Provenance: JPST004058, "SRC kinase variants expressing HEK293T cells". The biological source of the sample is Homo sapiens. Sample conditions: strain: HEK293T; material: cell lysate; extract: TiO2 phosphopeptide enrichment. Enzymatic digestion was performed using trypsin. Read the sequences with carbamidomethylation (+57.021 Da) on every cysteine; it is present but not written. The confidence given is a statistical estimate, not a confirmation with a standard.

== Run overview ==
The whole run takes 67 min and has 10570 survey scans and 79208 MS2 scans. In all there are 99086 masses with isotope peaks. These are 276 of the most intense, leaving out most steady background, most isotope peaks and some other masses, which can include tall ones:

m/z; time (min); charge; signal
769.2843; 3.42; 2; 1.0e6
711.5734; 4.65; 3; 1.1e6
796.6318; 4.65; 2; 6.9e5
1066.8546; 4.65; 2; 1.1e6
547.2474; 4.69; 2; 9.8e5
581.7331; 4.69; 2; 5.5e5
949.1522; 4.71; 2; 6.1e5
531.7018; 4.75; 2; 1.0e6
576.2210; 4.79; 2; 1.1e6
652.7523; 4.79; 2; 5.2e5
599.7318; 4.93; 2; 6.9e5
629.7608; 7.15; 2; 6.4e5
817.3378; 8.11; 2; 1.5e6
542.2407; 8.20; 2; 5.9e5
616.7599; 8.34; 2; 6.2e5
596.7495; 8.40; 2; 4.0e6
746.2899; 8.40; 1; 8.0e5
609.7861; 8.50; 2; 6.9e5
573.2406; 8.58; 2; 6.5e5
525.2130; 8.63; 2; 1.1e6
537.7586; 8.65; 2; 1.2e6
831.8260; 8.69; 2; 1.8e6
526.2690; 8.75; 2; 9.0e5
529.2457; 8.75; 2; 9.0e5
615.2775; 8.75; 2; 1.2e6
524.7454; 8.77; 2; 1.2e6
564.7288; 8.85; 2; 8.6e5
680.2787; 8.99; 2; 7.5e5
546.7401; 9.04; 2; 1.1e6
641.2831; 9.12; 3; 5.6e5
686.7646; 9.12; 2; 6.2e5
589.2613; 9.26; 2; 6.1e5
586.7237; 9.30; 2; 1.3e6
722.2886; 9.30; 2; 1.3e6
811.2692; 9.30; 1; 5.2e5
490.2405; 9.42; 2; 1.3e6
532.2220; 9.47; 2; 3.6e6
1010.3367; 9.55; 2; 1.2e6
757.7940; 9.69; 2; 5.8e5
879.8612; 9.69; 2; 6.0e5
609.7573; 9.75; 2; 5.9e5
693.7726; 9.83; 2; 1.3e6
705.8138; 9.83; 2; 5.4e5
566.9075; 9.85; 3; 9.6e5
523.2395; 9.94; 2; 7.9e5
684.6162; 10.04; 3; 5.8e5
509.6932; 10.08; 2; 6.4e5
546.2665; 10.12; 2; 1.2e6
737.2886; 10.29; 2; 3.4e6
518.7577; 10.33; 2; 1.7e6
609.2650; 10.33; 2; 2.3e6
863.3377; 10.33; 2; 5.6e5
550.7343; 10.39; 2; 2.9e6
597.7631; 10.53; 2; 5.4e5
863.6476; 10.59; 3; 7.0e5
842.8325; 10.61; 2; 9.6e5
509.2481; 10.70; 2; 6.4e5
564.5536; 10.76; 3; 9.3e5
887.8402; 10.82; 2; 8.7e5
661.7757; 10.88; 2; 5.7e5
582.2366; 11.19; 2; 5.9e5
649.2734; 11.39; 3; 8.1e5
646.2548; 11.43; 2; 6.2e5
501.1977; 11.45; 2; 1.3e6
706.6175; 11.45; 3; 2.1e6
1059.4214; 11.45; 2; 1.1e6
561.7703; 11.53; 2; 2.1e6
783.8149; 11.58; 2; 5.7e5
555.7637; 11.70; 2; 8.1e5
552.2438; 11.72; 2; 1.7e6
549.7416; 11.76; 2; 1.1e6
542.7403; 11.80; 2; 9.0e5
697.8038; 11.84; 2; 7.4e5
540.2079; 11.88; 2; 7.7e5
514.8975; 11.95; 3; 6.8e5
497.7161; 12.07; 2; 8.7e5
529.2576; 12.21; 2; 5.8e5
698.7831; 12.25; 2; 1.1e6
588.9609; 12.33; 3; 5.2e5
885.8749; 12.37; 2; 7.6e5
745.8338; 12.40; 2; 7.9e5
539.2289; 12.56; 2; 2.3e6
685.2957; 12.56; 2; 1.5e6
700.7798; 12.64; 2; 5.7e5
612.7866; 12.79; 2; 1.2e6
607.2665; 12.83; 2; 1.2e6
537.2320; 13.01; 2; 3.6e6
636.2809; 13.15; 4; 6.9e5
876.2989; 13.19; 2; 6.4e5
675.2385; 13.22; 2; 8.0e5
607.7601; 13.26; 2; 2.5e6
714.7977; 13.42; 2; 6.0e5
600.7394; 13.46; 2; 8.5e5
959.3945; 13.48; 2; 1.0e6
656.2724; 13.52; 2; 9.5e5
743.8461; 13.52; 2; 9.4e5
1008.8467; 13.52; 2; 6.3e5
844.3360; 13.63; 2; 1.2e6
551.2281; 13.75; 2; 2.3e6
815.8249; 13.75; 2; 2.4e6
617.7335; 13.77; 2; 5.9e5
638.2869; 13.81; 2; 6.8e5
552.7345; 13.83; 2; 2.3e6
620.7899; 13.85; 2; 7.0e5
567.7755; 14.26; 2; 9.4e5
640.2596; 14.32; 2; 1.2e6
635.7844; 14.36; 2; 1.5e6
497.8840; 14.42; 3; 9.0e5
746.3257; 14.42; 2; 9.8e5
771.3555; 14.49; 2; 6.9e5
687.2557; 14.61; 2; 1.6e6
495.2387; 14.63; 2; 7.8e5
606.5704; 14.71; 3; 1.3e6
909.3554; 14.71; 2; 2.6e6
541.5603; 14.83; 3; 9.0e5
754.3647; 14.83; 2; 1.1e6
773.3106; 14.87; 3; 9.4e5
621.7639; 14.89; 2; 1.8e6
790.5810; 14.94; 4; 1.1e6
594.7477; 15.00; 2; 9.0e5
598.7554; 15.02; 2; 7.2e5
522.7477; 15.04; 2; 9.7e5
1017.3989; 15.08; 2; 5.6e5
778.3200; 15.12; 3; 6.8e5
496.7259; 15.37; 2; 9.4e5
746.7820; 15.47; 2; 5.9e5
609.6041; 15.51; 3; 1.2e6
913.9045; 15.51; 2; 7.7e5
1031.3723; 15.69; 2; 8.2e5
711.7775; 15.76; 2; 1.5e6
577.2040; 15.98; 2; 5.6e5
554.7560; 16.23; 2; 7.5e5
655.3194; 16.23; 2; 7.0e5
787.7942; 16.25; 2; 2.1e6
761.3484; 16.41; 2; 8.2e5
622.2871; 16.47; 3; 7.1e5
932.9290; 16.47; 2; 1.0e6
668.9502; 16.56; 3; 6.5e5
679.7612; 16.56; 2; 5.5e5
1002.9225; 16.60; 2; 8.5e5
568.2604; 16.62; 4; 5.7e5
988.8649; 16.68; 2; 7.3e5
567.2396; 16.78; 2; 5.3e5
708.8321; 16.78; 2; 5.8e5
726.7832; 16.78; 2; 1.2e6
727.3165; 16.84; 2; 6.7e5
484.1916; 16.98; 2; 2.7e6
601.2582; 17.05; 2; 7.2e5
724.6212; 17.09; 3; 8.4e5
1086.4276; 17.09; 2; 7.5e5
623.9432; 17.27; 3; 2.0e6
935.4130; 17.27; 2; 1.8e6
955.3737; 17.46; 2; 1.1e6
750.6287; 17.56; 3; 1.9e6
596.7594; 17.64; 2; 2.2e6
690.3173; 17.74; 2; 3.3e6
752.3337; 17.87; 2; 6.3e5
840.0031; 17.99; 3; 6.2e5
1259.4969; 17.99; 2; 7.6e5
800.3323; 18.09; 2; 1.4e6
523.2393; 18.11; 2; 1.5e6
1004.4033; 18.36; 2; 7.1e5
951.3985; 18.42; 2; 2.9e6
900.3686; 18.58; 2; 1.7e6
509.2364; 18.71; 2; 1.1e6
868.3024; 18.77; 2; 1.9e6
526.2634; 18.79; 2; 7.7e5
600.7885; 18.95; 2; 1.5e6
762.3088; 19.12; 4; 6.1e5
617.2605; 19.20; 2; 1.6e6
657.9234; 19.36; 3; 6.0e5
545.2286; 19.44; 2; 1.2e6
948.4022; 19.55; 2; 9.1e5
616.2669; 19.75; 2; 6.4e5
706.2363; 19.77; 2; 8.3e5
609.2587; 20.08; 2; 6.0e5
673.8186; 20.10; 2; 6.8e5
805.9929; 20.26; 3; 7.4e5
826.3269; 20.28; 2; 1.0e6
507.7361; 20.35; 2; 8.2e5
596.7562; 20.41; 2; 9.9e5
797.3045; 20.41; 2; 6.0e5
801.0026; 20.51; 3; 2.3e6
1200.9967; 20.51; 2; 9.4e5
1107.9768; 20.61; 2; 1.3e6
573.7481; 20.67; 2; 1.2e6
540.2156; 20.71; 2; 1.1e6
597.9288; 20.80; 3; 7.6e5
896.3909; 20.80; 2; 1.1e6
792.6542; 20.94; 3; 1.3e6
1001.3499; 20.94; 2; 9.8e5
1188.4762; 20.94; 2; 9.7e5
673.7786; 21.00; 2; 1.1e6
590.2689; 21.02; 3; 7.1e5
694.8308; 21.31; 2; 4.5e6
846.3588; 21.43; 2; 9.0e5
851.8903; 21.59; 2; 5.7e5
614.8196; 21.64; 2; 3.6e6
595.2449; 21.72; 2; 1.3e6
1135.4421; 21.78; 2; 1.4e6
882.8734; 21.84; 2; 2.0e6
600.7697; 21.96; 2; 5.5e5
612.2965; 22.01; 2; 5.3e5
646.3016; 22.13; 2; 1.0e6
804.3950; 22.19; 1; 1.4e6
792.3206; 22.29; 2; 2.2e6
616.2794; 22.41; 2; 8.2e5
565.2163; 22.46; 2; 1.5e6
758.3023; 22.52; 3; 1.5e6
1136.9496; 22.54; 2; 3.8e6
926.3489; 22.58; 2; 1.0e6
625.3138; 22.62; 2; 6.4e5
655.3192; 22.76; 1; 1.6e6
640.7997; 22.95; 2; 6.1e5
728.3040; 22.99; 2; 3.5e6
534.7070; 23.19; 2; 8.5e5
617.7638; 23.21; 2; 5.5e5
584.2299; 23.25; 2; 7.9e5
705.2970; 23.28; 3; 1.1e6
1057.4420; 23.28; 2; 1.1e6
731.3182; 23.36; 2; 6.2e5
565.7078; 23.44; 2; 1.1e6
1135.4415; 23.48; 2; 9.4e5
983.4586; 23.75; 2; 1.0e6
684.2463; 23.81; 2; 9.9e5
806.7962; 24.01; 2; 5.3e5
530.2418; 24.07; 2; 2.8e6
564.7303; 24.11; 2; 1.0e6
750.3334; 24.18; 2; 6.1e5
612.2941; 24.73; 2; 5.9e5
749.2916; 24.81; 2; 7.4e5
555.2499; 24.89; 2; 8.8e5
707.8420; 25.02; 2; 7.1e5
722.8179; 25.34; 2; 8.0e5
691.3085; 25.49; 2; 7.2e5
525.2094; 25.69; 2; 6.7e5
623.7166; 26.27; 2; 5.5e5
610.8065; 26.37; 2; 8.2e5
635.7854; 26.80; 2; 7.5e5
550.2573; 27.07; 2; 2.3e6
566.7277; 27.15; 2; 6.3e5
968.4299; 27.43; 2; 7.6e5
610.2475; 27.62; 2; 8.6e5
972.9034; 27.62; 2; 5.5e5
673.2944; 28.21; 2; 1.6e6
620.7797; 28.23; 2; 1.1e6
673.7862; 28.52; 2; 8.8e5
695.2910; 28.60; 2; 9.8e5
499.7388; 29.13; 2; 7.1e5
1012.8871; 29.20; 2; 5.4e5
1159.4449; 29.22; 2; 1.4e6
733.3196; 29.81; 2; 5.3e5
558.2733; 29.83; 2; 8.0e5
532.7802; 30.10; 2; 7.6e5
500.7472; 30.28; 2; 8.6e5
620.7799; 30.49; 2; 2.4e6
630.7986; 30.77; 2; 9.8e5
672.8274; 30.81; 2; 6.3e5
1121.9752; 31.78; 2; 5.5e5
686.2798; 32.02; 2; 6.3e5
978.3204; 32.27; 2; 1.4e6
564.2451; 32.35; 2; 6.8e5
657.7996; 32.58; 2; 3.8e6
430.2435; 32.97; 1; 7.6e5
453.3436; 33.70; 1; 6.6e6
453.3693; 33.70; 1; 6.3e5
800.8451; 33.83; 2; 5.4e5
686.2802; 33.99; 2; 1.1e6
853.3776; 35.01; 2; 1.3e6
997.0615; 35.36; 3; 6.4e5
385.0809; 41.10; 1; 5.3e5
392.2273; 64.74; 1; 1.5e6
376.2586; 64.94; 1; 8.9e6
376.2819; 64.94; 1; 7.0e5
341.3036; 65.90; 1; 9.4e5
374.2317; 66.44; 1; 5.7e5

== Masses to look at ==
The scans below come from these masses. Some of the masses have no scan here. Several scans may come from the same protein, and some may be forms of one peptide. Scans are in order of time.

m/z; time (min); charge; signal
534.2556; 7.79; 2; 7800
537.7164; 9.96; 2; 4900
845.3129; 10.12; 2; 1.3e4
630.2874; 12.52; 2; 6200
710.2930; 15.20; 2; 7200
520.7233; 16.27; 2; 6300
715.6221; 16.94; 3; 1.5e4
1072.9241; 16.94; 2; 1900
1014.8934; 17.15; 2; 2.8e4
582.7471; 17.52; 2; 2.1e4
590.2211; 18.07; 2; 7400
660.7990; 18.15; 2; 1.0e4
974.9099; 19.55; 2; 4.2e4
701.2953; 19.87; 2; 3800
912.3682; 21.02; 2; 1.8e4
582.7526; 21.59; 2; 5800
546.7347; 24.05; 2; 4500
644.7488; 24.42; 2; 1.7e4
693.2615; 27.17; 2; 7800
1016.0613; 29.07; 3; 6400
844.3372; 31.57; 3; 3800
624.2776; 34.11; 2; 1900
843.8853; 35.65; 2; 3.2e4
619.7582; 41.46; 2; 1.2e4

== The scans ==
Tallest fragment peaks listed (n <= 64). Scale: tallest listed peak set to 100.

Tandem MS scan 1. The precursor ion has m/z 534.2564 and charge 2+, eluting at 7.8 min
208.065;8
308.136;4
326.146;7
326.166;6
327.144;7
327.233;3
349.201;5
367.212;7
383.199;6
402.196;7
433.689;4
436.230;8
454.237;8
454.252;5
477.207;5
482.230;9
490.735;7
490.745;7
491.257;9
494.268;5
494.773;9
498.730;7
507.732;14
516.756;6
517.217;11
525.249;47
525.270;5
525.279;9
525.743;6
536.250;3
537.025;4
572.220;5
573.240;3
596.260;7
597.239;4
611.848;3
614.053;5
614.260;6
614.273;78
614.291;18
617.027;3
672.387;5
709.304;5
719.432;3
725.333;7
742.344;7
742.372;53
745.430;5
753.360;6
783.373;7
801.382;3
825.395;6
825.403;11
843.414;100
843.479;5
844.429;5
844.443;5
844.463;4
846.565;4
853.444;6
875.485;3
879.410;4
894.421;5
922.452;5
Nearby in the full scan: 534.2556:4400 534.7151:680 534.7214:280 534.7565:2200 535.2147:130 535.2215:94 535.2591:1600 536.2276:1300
Annotation:
308.14 → b3-18
326.15 → b3
349.20 → int. HTK-18
367.21 → int. HTK
436.23 → b4-18
454.24 → b4
482.23 → y7-17^2
490.74 → y7^2
517.22 → y3
525.25 → precursor-18^2
525.74 → precursor-17^2
596.26 → y4-18
597.24 → y4-17
614.27 → y4
725.33 → y5-17
742.37 → y5
825.40 → y6-18
843.41 → y6
Call: SHTKPY[Phospho]VR
Estimated confidence: almost certain
Protein: Large ribosomal subunit protein eL18 (RPL18, Q07020)

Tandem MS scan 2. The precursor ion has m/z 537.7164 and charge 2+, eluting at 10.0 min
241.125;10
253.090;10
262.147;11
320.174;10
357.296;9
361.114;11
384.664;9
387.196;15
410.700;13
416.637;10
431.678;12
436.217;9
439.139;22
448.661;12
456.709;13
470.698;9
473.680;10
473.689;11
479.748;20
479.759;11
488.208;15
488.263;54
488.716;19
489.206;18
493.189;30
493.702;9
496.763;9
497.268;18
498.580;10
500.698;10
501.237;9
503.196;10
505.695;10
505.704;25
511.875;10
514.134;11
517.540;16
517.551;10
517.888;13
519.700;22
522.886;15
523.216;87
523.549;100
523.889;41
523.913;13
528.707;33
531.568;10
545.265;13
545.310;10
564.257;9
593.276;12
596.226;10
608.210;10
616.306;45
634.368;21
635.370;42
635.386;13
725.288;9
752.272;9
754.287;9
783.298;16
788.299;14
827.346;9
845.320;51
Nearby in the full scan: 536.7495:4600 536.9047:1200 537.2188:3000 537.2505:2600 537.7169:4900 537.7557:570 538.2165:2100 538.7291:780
Annotation:
387.20 → y3
473.69 → y8^2
493.19 → y9-18^2
528.71 → precursor-18^2
545.27 → y5
788.30 → y6
845.32 → y7
Call: AGTGY[Phospho]ASPDR
Estimated confidence: highly likely
Lower-ranked matches: AGTGYAS[Phospho]PDR [less likely]
Localization is not certain.
Protein: WD repeat-containing protein 62 (WDR62, O43379)

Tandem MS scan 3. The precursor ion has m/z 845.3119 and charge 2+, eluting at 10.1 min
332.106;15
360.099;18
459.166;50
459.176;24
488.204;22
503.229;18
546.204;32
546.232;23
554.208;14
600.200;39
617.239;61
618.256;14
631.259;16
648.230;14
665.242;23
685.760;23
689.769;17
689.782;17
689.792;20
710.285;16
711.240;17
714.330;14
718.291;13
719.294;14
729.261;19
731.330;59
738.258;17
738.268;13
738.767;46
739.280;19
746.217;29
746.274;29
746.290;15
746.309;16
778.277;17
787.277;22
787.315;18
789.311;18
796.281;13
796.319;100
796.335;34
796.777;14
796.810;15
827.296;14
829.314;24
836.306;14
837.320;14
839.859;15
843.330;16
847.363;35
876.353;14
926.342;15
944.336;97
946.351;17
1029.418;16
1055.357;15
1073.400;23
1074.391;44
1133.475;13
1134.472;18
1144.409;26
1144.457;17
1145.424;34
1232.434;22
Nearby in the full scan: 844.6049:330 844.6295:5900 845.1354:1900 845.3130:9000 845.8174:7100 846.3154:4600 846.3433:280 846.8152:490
Annotation:
332.11 → int. EDS
459.18 → b4
488.20 → y9-98^2
546.20 → b5
600.20 → y5
617.24 → b6
711.24 → y6-17
718.29 → a7
729.26 → y13-18^2
731.33 → y7-98
738.26 → y13^2
746.29 → b7
787.28 → y14-17^2
796.32 → precursor-98^2
829.31 → y7
836.31 → precursor-18^2
926.34 → y8-18
944.34 → y8
1055.36 → y9-18
1073.40 → b10-17
1133.48 → y11-98
1134.47 → y11-98 iso1
1144.41 → y10
Call: VDEDSAEDTQS[Phospho]NDGK
Estimated confidence: highly likely
Protein: STE20-like serine/threonine-protein kinase (SLK, Q9H2G2)

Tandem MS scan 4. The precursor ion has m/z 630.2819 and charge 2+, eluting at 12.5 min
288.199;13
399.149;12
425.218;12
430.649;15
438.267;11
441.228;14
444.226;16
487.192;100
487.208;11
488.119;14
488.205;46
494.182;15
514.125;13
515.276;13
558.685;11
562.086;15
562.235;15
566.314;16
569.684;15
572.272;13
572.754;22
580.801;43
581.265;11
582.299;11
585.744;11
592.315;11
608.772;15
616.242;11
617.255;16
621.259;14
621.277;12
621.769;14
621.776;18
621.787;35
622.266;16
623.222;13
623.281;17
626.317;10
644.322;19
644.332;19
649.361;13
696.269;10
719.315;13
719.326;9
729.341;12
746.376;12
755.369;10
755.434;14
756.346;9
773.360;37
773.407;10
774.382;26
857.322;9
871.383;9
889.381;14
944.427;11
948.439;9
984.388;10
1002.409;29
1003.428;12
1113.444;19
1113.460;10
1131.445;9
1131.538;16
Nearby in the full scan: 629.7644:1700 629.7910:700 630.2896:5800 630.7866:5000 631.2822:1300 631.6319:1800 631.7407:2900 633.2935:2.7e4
Annotation:
487.19 → y3
616.24 → y4
621.28 → precursor-18^2
621.77 → precursor-17^2
621.78 → precursor-18^2 iso1
622.27 → precursor-17^2 iso1
626.32 → b6-18
644.32 → b6
755.37 → b7-18
756.35 → b7-17
773.36 → b7
984.39 → y8-18
1002.41 → y8
1113.44 → b9
1131.45 → y9
Call: KEGETVEPY[Phospho]K
Estimated confidence: almost certain
Protein: ATP-dependent RNA helicase A (DHX9, Q08211)

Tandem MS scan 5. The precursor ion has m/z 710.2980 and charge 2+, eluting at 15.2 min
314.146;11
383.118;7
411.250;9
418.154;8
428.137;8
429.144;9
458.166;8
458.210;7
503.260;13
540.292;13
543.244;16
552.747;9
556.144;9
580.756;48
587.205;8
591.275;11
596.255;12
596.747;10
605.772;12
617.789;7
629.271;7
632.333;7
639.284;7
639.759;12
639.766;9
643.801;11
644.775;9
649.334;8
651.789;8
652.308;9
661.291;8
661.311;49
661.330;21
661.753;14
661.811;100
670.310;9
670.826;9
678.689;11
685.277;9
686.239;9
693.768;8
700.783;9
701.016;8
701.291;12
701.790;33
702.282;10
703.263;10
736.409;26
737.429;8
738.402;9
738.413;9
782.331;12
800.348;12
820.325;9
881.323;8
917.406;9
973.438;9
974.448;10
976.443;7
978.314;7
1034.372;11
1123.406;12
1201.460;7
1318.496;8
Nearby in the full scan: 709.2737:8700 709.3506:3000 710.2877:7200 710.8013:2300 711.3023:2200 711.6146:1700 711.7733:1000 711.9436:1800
Annotation:
411.25 → y3
428.14 → b5-18
503.26 → y9-98^2
540.29 → y4
543.24 → y9-18^2
580.76 → y10^2
617.79 → y12-98^2
629.27 → y11-18^2
661.31 → precursor-98^2
701.29 → precursor-18^2
701.79 → precursor-17^2
736.41 → y6
782.33 → b9-98
917.41 → y7
974.45 → y8
Call: SGDGEGT[Phospho]PVEHVR
Estimated confidence: almost certain
Protein: Cytoplasmic FMR1-interacting protein 1 (CYFIP1, Q7L576)

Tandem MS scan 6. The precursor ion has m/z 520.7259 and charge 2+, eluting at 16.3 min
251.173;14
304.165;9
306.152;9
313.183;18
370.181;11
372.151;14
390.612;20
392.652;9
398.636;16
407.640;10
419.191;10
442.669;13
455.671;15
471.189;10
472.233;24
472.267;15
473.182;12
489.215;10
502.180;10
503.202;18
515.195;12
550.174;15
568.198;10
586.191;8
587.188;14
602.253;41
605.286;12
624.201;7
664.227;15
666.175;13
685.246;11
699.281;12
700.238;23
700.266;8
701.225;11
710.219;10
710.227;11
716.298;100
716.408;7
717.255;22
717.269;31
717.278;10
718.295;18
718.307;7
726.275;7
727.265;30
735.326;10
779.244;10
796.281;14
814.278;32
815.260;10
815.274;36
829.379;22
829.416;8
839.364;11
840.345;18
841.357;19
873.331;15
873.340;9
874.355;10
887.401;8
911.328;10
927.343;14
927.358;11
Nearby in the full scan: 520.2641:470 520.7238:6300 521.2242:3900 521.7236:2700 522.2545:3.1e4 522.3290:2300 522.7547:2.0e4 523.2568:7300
Annotation:
304.17 → y2
398.64 → y6-18^2
407.64 → y6^2
419.19 → y3
455.67 → y7-17^2
586.19 → y4
602.25 → y5-98
700.24 → y5
716.30 → y6-98
796.28 → y6-18
814.28 → y6
829.38 → y7-98
927.36 → y7
Call: LLNNS[Phospho]DER
Estimated confidence: almost certain
Protein: AT-rich interactive domain-containing protein 4B (ARID4B, Q4LE39)

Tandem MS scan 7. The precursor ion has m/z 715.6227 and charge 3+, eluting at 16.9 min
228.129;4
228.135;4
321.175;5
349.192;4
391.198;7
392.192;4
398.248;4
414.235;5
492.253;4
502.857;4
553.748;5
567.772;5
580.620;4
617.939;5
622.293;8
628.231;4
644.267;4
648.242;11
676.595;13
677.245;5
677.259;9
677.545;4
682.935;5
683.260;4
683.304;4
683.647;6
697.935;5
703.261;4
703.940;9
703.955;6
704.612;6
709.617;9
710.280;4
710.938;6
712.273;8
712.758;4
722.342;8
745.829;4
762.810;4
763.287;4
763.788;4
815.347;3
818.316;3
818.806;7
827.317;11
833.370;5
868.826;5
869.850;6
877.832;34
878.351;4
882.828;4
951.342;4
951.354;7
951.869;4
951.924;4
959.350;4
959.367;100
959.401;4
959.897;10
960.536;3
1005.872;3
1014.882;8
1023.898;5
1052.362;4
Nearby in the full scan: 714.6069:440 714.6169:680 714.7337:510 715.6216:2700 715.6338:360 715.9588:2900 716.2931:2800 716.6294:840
Annotation:
228.14 → b2
391.20 → b3
492.25 → b4
703.26 → y9-18^2
709.62 → precursor-18^3
712.27 → y9^2
722.34 → b6
818.32 → y11-18^2
818.81 → y11-17^2
827.32 → y11^2
833.37 → b7-18
868.83 → y12-18^2
877.83 → y12^2
959.37 → y13^2
1014.88 → y14-17^2
Call: VQYTETEPY[Phospho]HNY[Phospho]RER
Estimated confidence: highly likely
Protein: Zinc finger CCCH domain-containing protein 18 (ZC3H18, Q86VM9)

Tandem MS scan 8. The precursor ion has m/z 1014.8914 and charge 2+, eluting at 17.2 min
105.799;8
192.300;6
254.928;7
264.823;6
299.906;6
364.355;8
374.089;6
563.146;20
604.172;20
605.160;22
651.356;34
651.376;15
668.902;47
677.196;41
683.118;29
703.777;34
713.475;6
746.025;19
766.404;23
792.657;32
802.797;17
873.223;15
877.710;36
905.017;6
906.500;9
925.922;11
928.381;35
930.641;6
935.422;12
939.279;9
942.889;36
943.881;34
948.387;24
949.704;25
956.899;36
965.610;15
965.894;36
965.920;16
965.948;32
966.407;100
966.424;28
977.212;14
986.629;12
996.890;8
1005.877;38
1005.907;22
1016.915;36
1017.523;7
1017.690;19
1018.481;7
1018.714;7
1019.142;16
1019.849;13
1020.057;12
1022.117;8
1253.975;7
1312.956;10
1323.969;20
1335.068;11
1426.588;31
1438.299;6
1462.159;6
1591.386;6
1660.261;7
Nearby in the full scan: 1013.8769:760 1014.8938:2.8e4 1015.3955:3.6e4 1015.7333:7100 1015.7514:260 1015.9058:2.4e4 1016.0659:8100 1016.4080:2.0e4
Annotation:
604.17 → b5
651.38 → y6
766.40 → y7
965.89 → precursor-98^2
1005.88 → precursor-18^2
Call: GY[Phospho]TSDSEVY[Phospho]TDHGRPGK
Estimated confidence: less likely
Protein: Golgi-specific brefeldin A-resistance guanine nucleotide exchange factor 1 (GBF1, Q92538), if the peptide is right

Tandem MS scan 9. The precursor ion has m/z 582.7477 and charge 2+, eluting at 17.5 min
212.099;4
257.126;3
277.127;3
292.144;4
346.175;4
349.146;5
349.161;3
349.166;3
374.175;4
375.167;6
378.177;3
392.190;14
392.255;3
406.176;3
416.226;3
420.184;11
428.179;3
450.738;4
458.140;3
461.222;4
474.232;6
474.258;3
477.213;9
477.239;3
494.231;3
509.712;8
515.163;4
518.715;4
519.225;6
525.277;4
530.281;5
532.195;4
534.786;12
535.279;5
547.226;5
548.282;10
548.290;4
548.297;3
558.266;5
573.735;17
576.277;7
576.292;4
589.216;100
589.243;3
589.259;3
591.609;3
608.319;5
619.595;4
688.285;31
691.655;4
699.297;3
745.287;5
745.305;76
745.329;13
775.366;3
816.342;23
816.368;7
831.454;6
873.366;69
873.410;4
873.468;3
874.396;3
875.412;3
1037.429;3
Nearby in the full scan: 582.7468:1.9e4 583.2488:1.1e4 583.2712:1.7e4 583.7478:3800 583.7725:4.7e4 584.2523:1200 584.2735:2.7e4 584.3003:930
Annotation:
349.15 → b4
420.18 → b5
458.14 → y3-17
477.21 → b6
515.16 → y4-17
518.72 → y10^2
532.20 → y4
547.23 → y11^2
548.28 → a7
558.27 → b7-18
573.74 → precursor-18^2
576.28 → b7
589.22 → y5
688.29 → y6
745.31 → y7
816.34 → y8
873.37 → y9
Call: AGYGAGVGGGY[Phospho]R
Estimated confidence: almost certain
Protein: ATP-dependent RNA helicase A (DHX9, Q08211)

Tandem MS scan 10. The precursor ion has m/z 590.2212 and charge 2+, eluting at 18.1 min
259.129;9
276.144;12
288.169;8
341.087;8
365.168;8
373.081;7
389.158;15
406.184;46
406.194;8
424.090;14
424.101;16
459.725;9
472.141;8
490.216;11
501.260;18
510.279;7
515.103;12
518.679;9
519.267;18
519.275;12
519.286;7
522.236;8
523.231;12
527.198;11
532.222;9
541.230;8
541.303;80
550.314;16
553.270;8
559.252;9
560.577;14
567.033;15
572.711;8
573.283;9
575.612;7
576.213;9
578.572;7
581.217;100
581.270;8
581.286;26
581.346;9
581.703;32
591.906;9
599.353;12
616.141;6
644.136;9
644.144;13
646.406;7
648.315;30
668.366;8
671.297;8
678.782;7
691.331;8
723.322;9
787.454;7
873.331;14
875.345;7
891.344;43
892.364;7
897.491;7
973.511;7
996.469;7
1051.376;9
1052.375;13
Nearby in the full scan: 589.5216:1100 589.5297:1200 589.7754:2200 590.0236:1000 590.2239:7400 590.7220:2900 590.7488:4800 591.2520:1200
Annotation:
389.16 → y3-17
406.18 → y3
501.26 → y4-18
515.10 → b3-17
519.27 → y4
541.23 → precursor-98^2
581.22 → precursor-18^2
581.70 → precursor-17^2
644.14 → b4-17
648.32 → y5
873.33 → y6-18
891.34 → y6
1051.38 → y7
Call: QCY[Phospho]ELCAR
Estimated confidence: almost certain
Protein: Nucleolar pre-ribosomal-associated protein 1 (URB1, O60287)

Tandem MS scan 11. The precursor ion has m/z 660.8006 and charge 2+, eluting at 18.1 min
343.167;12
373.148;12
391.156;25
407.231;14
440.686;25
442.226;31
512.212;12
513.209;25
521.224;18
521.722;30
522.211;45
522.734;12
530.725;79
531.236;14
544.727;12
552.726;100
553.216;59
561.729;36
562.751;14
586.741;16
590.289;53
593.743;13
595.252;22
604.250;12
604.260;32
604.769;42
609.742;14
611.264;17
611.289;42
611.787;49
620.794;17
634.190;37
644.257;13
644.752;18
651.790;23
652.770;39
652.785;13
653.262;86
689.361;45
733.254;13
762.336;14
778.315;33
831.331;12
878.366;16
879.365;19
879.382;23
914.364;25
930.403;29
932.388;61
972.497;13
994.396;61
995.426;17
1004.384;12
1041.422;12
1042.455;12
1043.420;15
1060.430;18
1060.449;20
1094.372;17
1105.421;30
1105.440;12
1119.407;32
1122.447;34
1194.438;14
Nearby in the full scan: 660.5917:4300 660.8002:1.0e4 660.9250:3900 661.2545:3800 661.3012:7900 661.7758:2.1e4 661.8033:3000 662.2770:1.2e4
Annotation:
407.23 → y3
442.23 → b4
552.73 → y8-18^2
553.22 → y8-17^2
561.73 → y8^2
611.26 → y9^2
651.79 → precursor-18^2
778.32 → y5
879.37 → y6
914.36 → b7
994.40 → y7
1105.42 → y8-17
1122.45 → y8
Call: VVQDTY[Phospho]QIM[Oxidation]K
Estimated confidence: almost certain
Protein: Hepatocyte growth factor-regulated tyrosine kinase substrate (HGS, O14964)

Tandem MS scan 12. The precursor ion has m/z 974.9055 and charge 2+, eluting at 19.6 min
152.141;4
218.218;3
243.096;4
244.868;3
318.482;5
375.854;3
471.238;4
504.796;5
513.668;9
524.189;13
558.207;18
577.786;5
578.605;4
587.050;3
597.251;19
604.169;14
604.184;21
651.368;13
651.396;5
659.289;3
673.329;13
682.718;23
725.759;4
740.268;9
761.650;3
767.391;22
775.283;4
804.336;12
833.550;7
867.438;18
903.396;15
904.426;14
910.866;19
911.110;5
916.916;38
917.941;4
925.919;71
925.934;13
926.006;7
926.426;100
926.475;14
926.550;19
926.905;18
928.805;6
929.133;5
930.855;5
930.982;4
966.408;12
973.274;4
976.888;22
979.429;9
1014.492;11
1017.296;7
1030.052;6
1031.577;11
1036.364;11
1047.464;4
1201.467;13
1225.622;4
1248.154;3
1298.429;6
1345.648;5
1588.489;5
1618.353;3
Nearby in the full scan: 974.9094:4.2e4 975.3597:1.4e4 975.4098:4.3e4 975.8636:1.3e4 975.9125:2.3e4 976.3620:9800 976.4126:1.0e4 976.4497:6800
Annotation:
604.17 → b5
651.37 → y6
673.33 → y12^2
867.44 → y8
925.92 → precursor-98^2
926.43 → precursor-98^2 iso1
966.41 → precursor-17^2
1298.43 → b11
1345.65 → y12
Call: GY[Phospho]TSDSEVYTDHGRPGK
Estimated confidence: about even
Protein: Golgi-specific brefeldin A-resistance guanine nucleotide exchange factor 1 (GBF1, Q92538), if the peptide is right

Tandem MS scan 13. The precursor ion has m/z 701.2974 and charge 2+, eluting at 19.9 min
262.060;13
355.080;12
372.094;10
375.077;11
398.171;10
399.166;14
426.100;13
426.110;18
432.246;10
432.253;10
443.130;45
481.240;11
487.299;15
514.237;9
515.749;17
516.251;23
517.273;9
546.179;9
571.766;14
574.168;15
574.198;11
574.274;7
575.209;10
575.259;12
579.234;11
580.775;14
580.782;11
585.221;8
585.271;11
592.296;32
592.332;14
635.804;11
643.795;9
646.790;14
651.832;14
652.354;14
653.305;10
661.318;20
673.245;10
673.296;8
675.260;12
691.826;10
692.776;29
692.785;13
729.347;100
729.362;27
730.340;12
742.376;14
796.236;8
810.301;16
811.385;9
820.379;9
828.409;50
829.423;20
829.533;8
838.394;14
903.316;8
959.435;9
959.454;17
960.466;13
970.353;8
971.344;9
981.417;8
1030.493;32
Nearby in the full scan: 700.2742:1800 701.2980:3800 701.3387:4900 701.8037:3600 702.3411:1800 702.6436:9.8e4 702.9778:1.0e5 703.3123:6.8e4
Annotation:
372.09 → b2
426.11 → b3-17
432.25 → y4
443.13 → b3
515.75 → y9^2
546.18 → a4
574.17 → b4
574.27 → y5-18
575.26 → y5-17
592.30 → y5
673.25 → b5
692.79 → precursor-17^2
729.35 → y6
810.30 → b6
811.39 → y7-17
828.41 → y7
959.45 → y8
1030.49 → y9
Call: Y[Phospho]QAMVHCGSIR
Estimated confidence: almost certain
Protein: GTP-binding protein 1 (GTPBP1, O00178)

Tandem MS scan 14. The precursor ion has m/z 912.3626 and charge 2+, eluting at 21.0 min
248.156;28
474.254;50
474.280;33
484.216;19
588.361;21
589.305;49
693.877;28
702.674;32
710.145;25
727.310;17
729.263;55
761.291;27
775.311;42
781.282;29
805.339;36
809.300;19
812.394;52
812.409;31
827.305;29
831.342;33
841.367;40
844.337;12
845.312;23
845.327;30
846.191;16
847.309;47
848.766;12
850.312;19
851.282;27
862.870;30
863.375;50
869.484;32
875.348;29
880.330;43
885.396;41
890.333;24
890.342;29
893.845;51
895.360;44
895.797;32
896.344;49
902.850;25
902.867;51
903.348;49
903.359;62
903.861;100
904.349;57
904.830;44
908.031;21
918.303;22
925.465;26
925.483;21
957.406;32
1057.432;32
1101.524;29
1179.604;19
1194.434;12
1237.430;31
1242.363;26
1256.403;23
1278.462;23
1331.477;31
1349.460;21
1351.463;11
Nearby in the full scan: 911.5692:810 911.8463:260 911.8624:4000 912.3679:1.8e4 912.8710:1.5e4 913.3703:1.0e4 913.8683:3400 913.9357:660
Annotation: none
Call: no confident match

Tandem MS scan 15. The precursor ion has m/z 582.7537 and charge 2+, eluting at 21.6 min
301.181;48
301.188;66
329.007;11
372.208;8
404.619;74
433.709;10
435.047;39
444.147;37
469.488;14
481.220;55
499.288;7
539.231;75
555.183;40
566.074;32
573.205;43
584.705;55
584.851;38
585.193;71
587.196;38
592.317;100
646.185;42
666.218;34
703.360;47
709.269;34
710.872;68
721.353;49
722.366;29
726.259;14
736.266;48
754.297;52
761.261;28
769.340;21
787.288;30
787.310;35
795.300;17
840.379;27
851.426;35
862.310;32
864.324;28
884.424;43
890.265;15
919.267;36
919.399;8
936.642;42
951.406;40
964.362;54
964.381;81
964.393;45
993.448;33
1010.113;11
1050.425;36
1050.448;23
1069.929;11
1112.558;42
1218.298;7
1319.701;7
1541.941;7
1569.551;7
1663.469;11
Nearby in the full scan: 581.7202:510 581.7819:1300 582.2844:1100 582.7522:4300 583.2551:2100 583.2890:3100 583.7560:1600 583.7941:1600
Annotation:
301.19 → y3
444.15 → b3
539.23 → y8^2
555.18 → b4-18
573.21 → b4
592.32 → y5
721.35 → y6
736.27 → b5
864.32 → b6
964.38 → y7
Call: SIY[Phospho]EYQPGK
Estimated confidence: almost certain
Protein: Isoform 4 of Sorbin and SH3 domain-containing protein 1 (SORBS1, Q9BX66-4) (or a close relative)

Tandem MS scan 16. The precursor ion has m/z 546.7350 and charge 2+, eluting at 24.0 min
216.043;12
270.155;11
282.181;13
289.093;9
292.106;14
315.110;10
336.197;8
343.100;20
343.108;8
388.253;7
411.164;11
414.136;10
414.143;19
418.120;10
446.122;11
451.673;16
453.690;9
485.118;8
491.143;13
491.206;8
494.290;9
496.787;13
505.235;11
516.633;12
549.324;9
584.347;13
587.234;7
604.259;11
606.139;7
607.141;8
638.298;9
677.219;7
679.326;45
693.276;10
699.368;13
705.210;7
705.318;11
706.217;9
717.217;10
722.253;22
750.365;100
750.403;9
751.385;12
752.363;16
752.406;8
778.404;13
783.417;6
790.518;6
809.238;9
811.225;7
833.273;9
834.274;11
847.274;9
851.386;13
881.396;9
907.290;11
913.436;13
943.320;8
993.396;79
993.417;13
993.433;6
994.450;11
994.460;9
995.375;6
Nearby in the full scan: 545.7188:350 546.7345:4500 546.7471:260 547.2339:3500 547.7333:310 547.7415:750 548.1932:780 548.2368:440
Annotation:
216.04 → imm. Y(ph)
315.11 → a2
343.11 → b2
388.25 → y3
414.14 → b3
677.22 → a5
679.33 → y5
705.21 → b5
750.37 → y6
833.27 → b6
993.40 → y7
Call: VY[Phospho]AMCQIK
Estimated confidence: almost certain
Protein: Protein transport protein Sec24B (SEC24B, O95487)

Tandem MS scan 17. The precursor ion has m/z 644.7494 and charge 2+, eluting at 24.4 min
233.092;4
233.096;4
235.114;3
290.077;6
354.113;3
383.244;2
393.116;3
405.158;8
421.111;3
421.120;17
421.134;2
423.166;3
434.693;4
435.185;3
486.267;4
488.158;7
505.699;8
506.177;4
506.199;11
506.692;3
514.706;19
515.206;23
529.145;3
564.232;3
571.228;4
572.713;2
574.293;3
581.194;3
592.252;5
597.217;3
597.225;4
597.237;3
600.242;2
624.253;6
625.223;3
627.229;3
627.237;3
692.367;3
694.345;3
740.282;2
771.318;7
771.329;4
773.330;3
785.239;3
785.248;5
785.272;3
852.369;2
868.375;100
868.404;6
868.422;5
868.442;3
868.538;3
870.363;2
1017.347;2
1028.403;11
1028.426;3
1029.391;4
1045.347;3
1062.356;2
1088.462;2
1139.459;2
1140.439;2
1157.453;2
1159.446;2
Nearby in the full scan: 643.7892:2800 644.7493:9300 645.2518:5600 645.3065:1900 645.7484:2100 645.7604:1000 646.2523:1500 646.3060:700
Annotation:
233.10 → a2
405.16 → int. CPF
421.12 → b3
434.69 → y6^2
488.16 → int. PFY[Phospho]
514.71 → y7^2
515.21 → y7^2 iso1
624.25 → y4
771.32 → y5
868.38 → y6
1028.40 → y7
1157.45 → y8
Call: MECPFY[Phospho]HPK
Estimated confidence: almost certain
Protein: Zinc finger CCCH domain-containing protein 14 (ZC3H14, Q6PJT7)

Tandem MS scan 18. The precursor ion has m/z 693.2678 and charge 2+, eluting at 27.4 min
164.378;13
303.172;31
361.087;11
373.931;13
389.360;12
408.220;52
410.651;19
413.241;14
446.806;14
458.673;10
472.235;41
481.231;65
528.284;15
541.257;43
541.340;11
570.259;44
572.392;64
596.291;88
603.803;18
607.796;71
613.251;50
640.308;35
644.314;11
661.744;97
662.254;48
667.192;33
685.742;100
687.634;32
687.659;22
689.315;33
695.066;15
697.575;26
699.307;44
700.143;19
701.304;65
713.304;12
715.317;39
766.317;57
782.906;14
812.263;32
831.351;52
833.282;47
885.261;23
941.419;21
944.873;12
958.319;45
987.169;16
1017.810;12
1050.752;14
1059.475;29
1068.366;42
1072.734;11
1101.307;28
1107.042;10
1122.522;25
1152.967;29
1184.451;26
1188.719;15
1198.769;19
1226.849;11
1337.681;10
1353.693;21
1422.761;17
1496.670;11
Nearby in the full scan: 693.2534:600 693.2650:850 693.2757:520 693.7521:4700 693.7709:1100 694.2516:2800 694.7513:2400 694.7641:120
Annotation:
570.26 → y4
699.31 → y5
941.42 → y7
1184.45 → y8
Call: NSY[Phospho]EIEYMEK
Estimated confidence: highly likely
Protein: Transforming acidic coiled-coil-containing protein 2 (TACC2, O95359)

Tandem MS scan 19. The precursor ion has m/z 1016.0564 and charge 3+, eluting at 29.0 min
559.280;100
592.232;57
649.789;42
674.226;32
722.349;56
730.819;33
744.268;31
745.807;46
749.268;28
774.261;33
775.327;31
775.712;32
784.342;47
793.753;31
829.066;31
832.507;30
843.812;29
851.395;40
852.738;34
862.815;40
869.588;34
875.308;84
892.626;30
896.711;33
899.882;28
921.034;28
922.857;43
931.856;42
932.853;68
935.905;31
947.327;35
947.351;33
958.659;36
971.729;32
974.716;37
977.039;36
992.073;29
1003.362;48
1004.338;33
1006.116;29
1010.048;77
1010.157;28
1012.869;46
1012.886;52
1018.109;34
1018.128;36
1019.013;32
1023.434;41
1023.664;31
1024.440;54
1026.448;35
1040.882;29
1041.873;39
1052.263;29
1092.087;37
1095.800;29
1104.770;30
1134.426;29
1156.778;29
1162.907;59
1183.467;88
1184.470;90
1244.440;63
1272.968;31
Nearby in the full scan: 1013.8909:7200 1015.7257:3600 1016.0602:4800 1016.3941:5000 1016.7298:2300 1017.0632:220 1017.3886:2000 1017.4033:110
Annotation:
559.28 → y5
592.23 → y10^2
722.35 → y6
851.40 → y7
875.31 → b16^2
922.86 → b17-18^2
931.86 → b17^2
947.33 → b9
1003.36 → b18-17^2
1010.05 → precursor-17^3
1023.43 → y9
1024.44 → y9 iso1
1183.47 → y10
1184.47 → y10 iso1
Call: DKDDDGGEDDDANCNLICGDEYGPETR as its M+1 isotope
Estimated confidence: about even
Lower-ranked matches: DKDDDGGEDDDANCN[Deamidated]LICGDEYGPETR [less likely]; DKDDDGGEDDDAN[Deamidated]CNLICGDEYGPETR [less likely]
Protein: ATP-dependent RNA helicase A (DHX9, Q08211)

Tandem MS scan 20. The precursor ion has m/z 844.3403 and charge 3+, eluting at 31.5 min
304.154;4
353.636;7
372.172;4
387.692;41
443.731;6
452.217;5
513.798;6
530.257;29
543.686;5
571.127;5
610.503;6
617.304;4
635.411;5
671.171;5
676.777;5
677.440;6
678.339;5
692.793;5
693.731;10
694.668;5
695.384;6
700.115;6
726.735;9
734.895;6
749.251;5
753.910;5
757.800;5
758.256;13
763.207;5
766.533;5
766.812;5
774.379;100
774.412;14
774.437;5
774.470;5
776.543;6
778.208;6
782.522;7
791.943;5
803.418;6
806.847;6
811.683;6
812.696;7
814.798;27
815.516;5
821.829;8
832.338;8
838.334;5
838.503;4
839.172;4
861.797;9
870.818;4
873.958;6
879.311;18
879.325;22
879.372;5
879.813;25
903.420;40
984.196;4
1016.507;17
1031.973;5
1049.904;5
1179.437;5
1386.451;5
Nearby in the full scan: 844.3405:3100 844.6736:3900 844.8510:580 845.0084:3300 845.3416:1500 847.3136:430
Annotation:
387.69 → y6^2
452.22 → y7^2
530.26 → y4
693.73 → b11^2
749.25 → b12-18^2
758.26 → b12^2
774.38 → y6
811.68 → precursor-98^3
814.80 → b13^2
838.33 → precursor-18^3
879.31 → b14^2
879.81 → b14^2 iso1
903.42 → y7
1016.51 → y8
1049.90 → b17^2
1386.45 → b11
Call: EKEDNS[Phospho]SEEEEEIEPFPEER
Estimated confidence: about even
Lower-ranked matches: EKEDNSS[Phospho]EEEEEIEPFPEER [about even]
Localization is not certain.
Protein: AT-rich interactive domain-containing protein 4B (ARID4B, Q4LE39)

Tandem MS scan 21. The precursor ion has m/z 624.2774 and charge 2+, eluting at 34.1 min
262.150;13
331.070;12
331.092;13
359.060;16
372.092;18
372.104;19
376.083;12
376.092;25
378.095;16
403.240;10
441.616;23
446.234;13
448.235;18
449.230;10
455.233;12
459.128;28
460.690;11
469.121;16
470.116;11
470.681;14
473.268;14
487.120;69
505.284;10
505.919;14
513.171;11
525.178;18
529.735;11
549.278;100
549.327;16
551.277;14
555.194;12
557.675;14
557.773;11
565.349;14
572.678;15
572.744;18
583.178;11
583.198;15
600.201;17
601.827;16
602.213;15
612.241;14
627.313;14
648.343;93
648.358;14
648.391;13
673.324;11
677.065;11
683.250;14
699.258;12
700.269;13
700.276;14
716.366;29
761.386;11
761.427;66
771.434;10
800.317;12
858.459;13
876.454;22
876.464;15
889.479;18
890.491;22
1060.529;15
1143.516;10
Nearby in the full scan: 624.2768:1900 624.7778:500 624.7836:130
Annotation:
262.15 → y2
331.07 → a2
359.06 → b2
372.09 → int. Y[Phospho]Q
448.24 → y3
459.13 → a3
469.12 → b3-18
487.12 → b3
549.28 → y4
583.18 → b4-17
600.20 → b4
648.34 → y5
761.43 → y6
800.32 → b6
889.48 → y7
Call: DY[Phospho]QLVTWSR
Estimated confidence: almost certain
Protein: GATOR2 complex protein WDR59 (WDR59, Q6PJI9)

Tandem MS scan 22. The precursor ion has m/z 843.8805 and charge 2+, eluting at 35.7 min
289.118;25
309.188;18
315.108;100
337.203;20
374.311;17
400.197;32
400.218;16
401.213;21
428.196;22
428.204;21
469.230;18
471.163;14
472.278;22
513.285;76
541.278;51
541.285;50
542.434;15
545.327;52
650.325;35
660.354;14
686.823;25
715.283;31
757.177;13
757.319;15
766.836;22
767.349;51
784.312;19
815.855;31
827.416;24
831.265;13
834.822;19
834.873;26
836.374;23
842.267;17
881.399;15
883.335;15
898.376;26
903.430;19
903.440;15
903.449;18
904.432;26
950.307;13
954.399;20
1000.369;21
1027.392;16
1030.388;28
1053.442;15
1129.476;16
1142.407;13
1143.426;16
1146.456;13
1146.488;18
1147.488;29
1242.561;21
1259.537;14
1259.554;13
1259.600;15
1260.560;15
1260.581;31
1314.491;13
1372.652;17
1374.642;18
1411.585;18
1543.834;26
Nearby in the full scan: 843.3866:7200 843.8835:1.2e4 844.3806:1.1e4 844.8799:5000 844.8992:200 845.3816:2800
Annotation: none
Call: unidentified

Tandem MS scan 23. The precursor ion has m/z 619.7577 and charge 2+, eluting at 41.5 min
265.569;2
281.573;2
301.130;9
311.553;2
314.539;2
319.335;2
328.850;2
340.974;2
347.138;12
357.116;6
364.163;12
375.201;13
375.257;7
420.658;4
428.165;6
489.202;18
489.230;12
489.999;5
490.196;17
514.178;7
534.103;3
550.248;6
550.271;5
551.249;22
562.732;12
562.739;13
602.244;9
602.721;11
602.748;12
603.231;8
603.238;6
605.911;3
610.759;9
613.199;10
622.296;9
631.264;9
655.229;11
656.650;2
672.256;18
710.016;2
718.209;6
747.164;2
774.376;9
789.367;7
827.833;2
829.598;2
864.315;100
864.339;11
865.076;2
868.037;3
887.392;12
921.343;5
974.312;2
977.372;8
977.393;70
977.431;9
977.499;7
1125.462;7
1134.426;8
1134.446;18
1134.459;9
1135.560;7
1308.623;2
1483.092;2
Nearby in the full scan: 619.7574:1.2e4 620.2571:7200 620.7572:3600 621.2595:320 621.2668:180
Annotation:
347.14 → y3-17
364.16 → y3
375.20 → b3
489.20 → y7^2
550.25 → y4
562.74 → y8^2
610.76 → precursor-18^2
672.26 → b5-17
864.32 → y6
977.39 → y7
Call: NFLY[Phospho]AWCGK
Estimated confidence: almost certain
Protein: ATP-dependent RNA helicase A (DHX9, Q08211)

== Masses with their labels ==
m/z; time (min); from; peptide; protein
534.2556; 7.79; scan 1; SHTKPY[Phospho]VR; RPL18
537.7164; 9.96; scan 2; AGTGY[Phospho]ASPDR (site uncertain); WDR62
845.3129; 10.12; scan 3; VDEDSAEDTQS[Phospho]NDGK; SLK
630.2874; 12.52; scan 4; KEGETVEPY[Phospho]K; DHX9
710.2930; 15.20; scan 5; SGDGEGT[Phospho]PVEHVR; CYFIP1
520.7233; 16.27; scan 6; LLNNS[Phospho]DER; ARID4B
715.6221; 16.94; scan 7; VQYTETEPY[Phospho]HNY[Phospho]RER; ZC3H18
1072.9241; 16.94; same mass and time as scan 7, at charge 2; VQYTETEPY[Phospho]HNY[Phospho]RER; ZC3H18
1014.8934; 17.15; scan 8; GY[Phospho]TSDSEVY[Phospho]TDHGRPGK (only a guess); GBF1, if the peptide is right
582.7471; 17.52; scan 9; AGYGAGVGGGY[Phospho]R; DHX9
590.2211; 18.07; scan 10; QCY[Phospho]ELCAR; URB1
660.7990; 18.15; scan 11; VVQDTY[Phospho]QIM[Oxidation]K; HGS
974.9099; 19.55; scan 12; GY[Phospho]TSDSEVYTDHGRPGK (uncertain); GBF1, if the peptide is right
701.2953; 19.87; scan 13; Y[Phospho]QAMVHCGSIR; GTPBP1
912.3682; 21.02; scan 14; not assigned; -
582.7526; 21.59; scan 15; SIY[Phospho]EYQPGK; SORBS1 (or a close relative)
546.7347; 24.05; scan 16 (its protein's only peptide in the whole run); VY[Phospho]AMCQIK; SEC24B (rests on one peptide)
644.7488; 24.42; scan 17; MECPFY[Phospho]HPK; ZC3H14
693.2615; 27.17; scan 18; NSY[Phospho]EIEYMEK; TACC2
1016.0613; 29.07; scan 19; DKDDDGGEDDDANCNLICGDEYGPETR as its M+1 isotope (modification uncertain); DHX9
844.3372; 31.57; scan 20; EKEDNS[Phospho]SEEEEEIEPFPEER (site uncertain); ARID4B
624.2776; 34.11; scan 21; DY[Phospho]QLVTWSR; WDR59
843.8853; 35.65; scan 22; not assigned; -
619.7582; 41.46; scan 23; NFLY[Phospho]AWCGK; DHX9

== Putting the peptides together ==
- Scans 4, 9, 19 and 23: 4 peptides of ATP-dependent RNA helicase A (DHX9, Q08211). These scans cover residues 6-14, 266-275, 595-621 and 1208-1219 of its 1270 residues.
- Scans 6 and 20: 2 peptides of AT-rich interactive domain-containing protein 4B (ARID4B, Q4LE39). These scans cover residues 290-309 and 908-915 of its 1312 residues.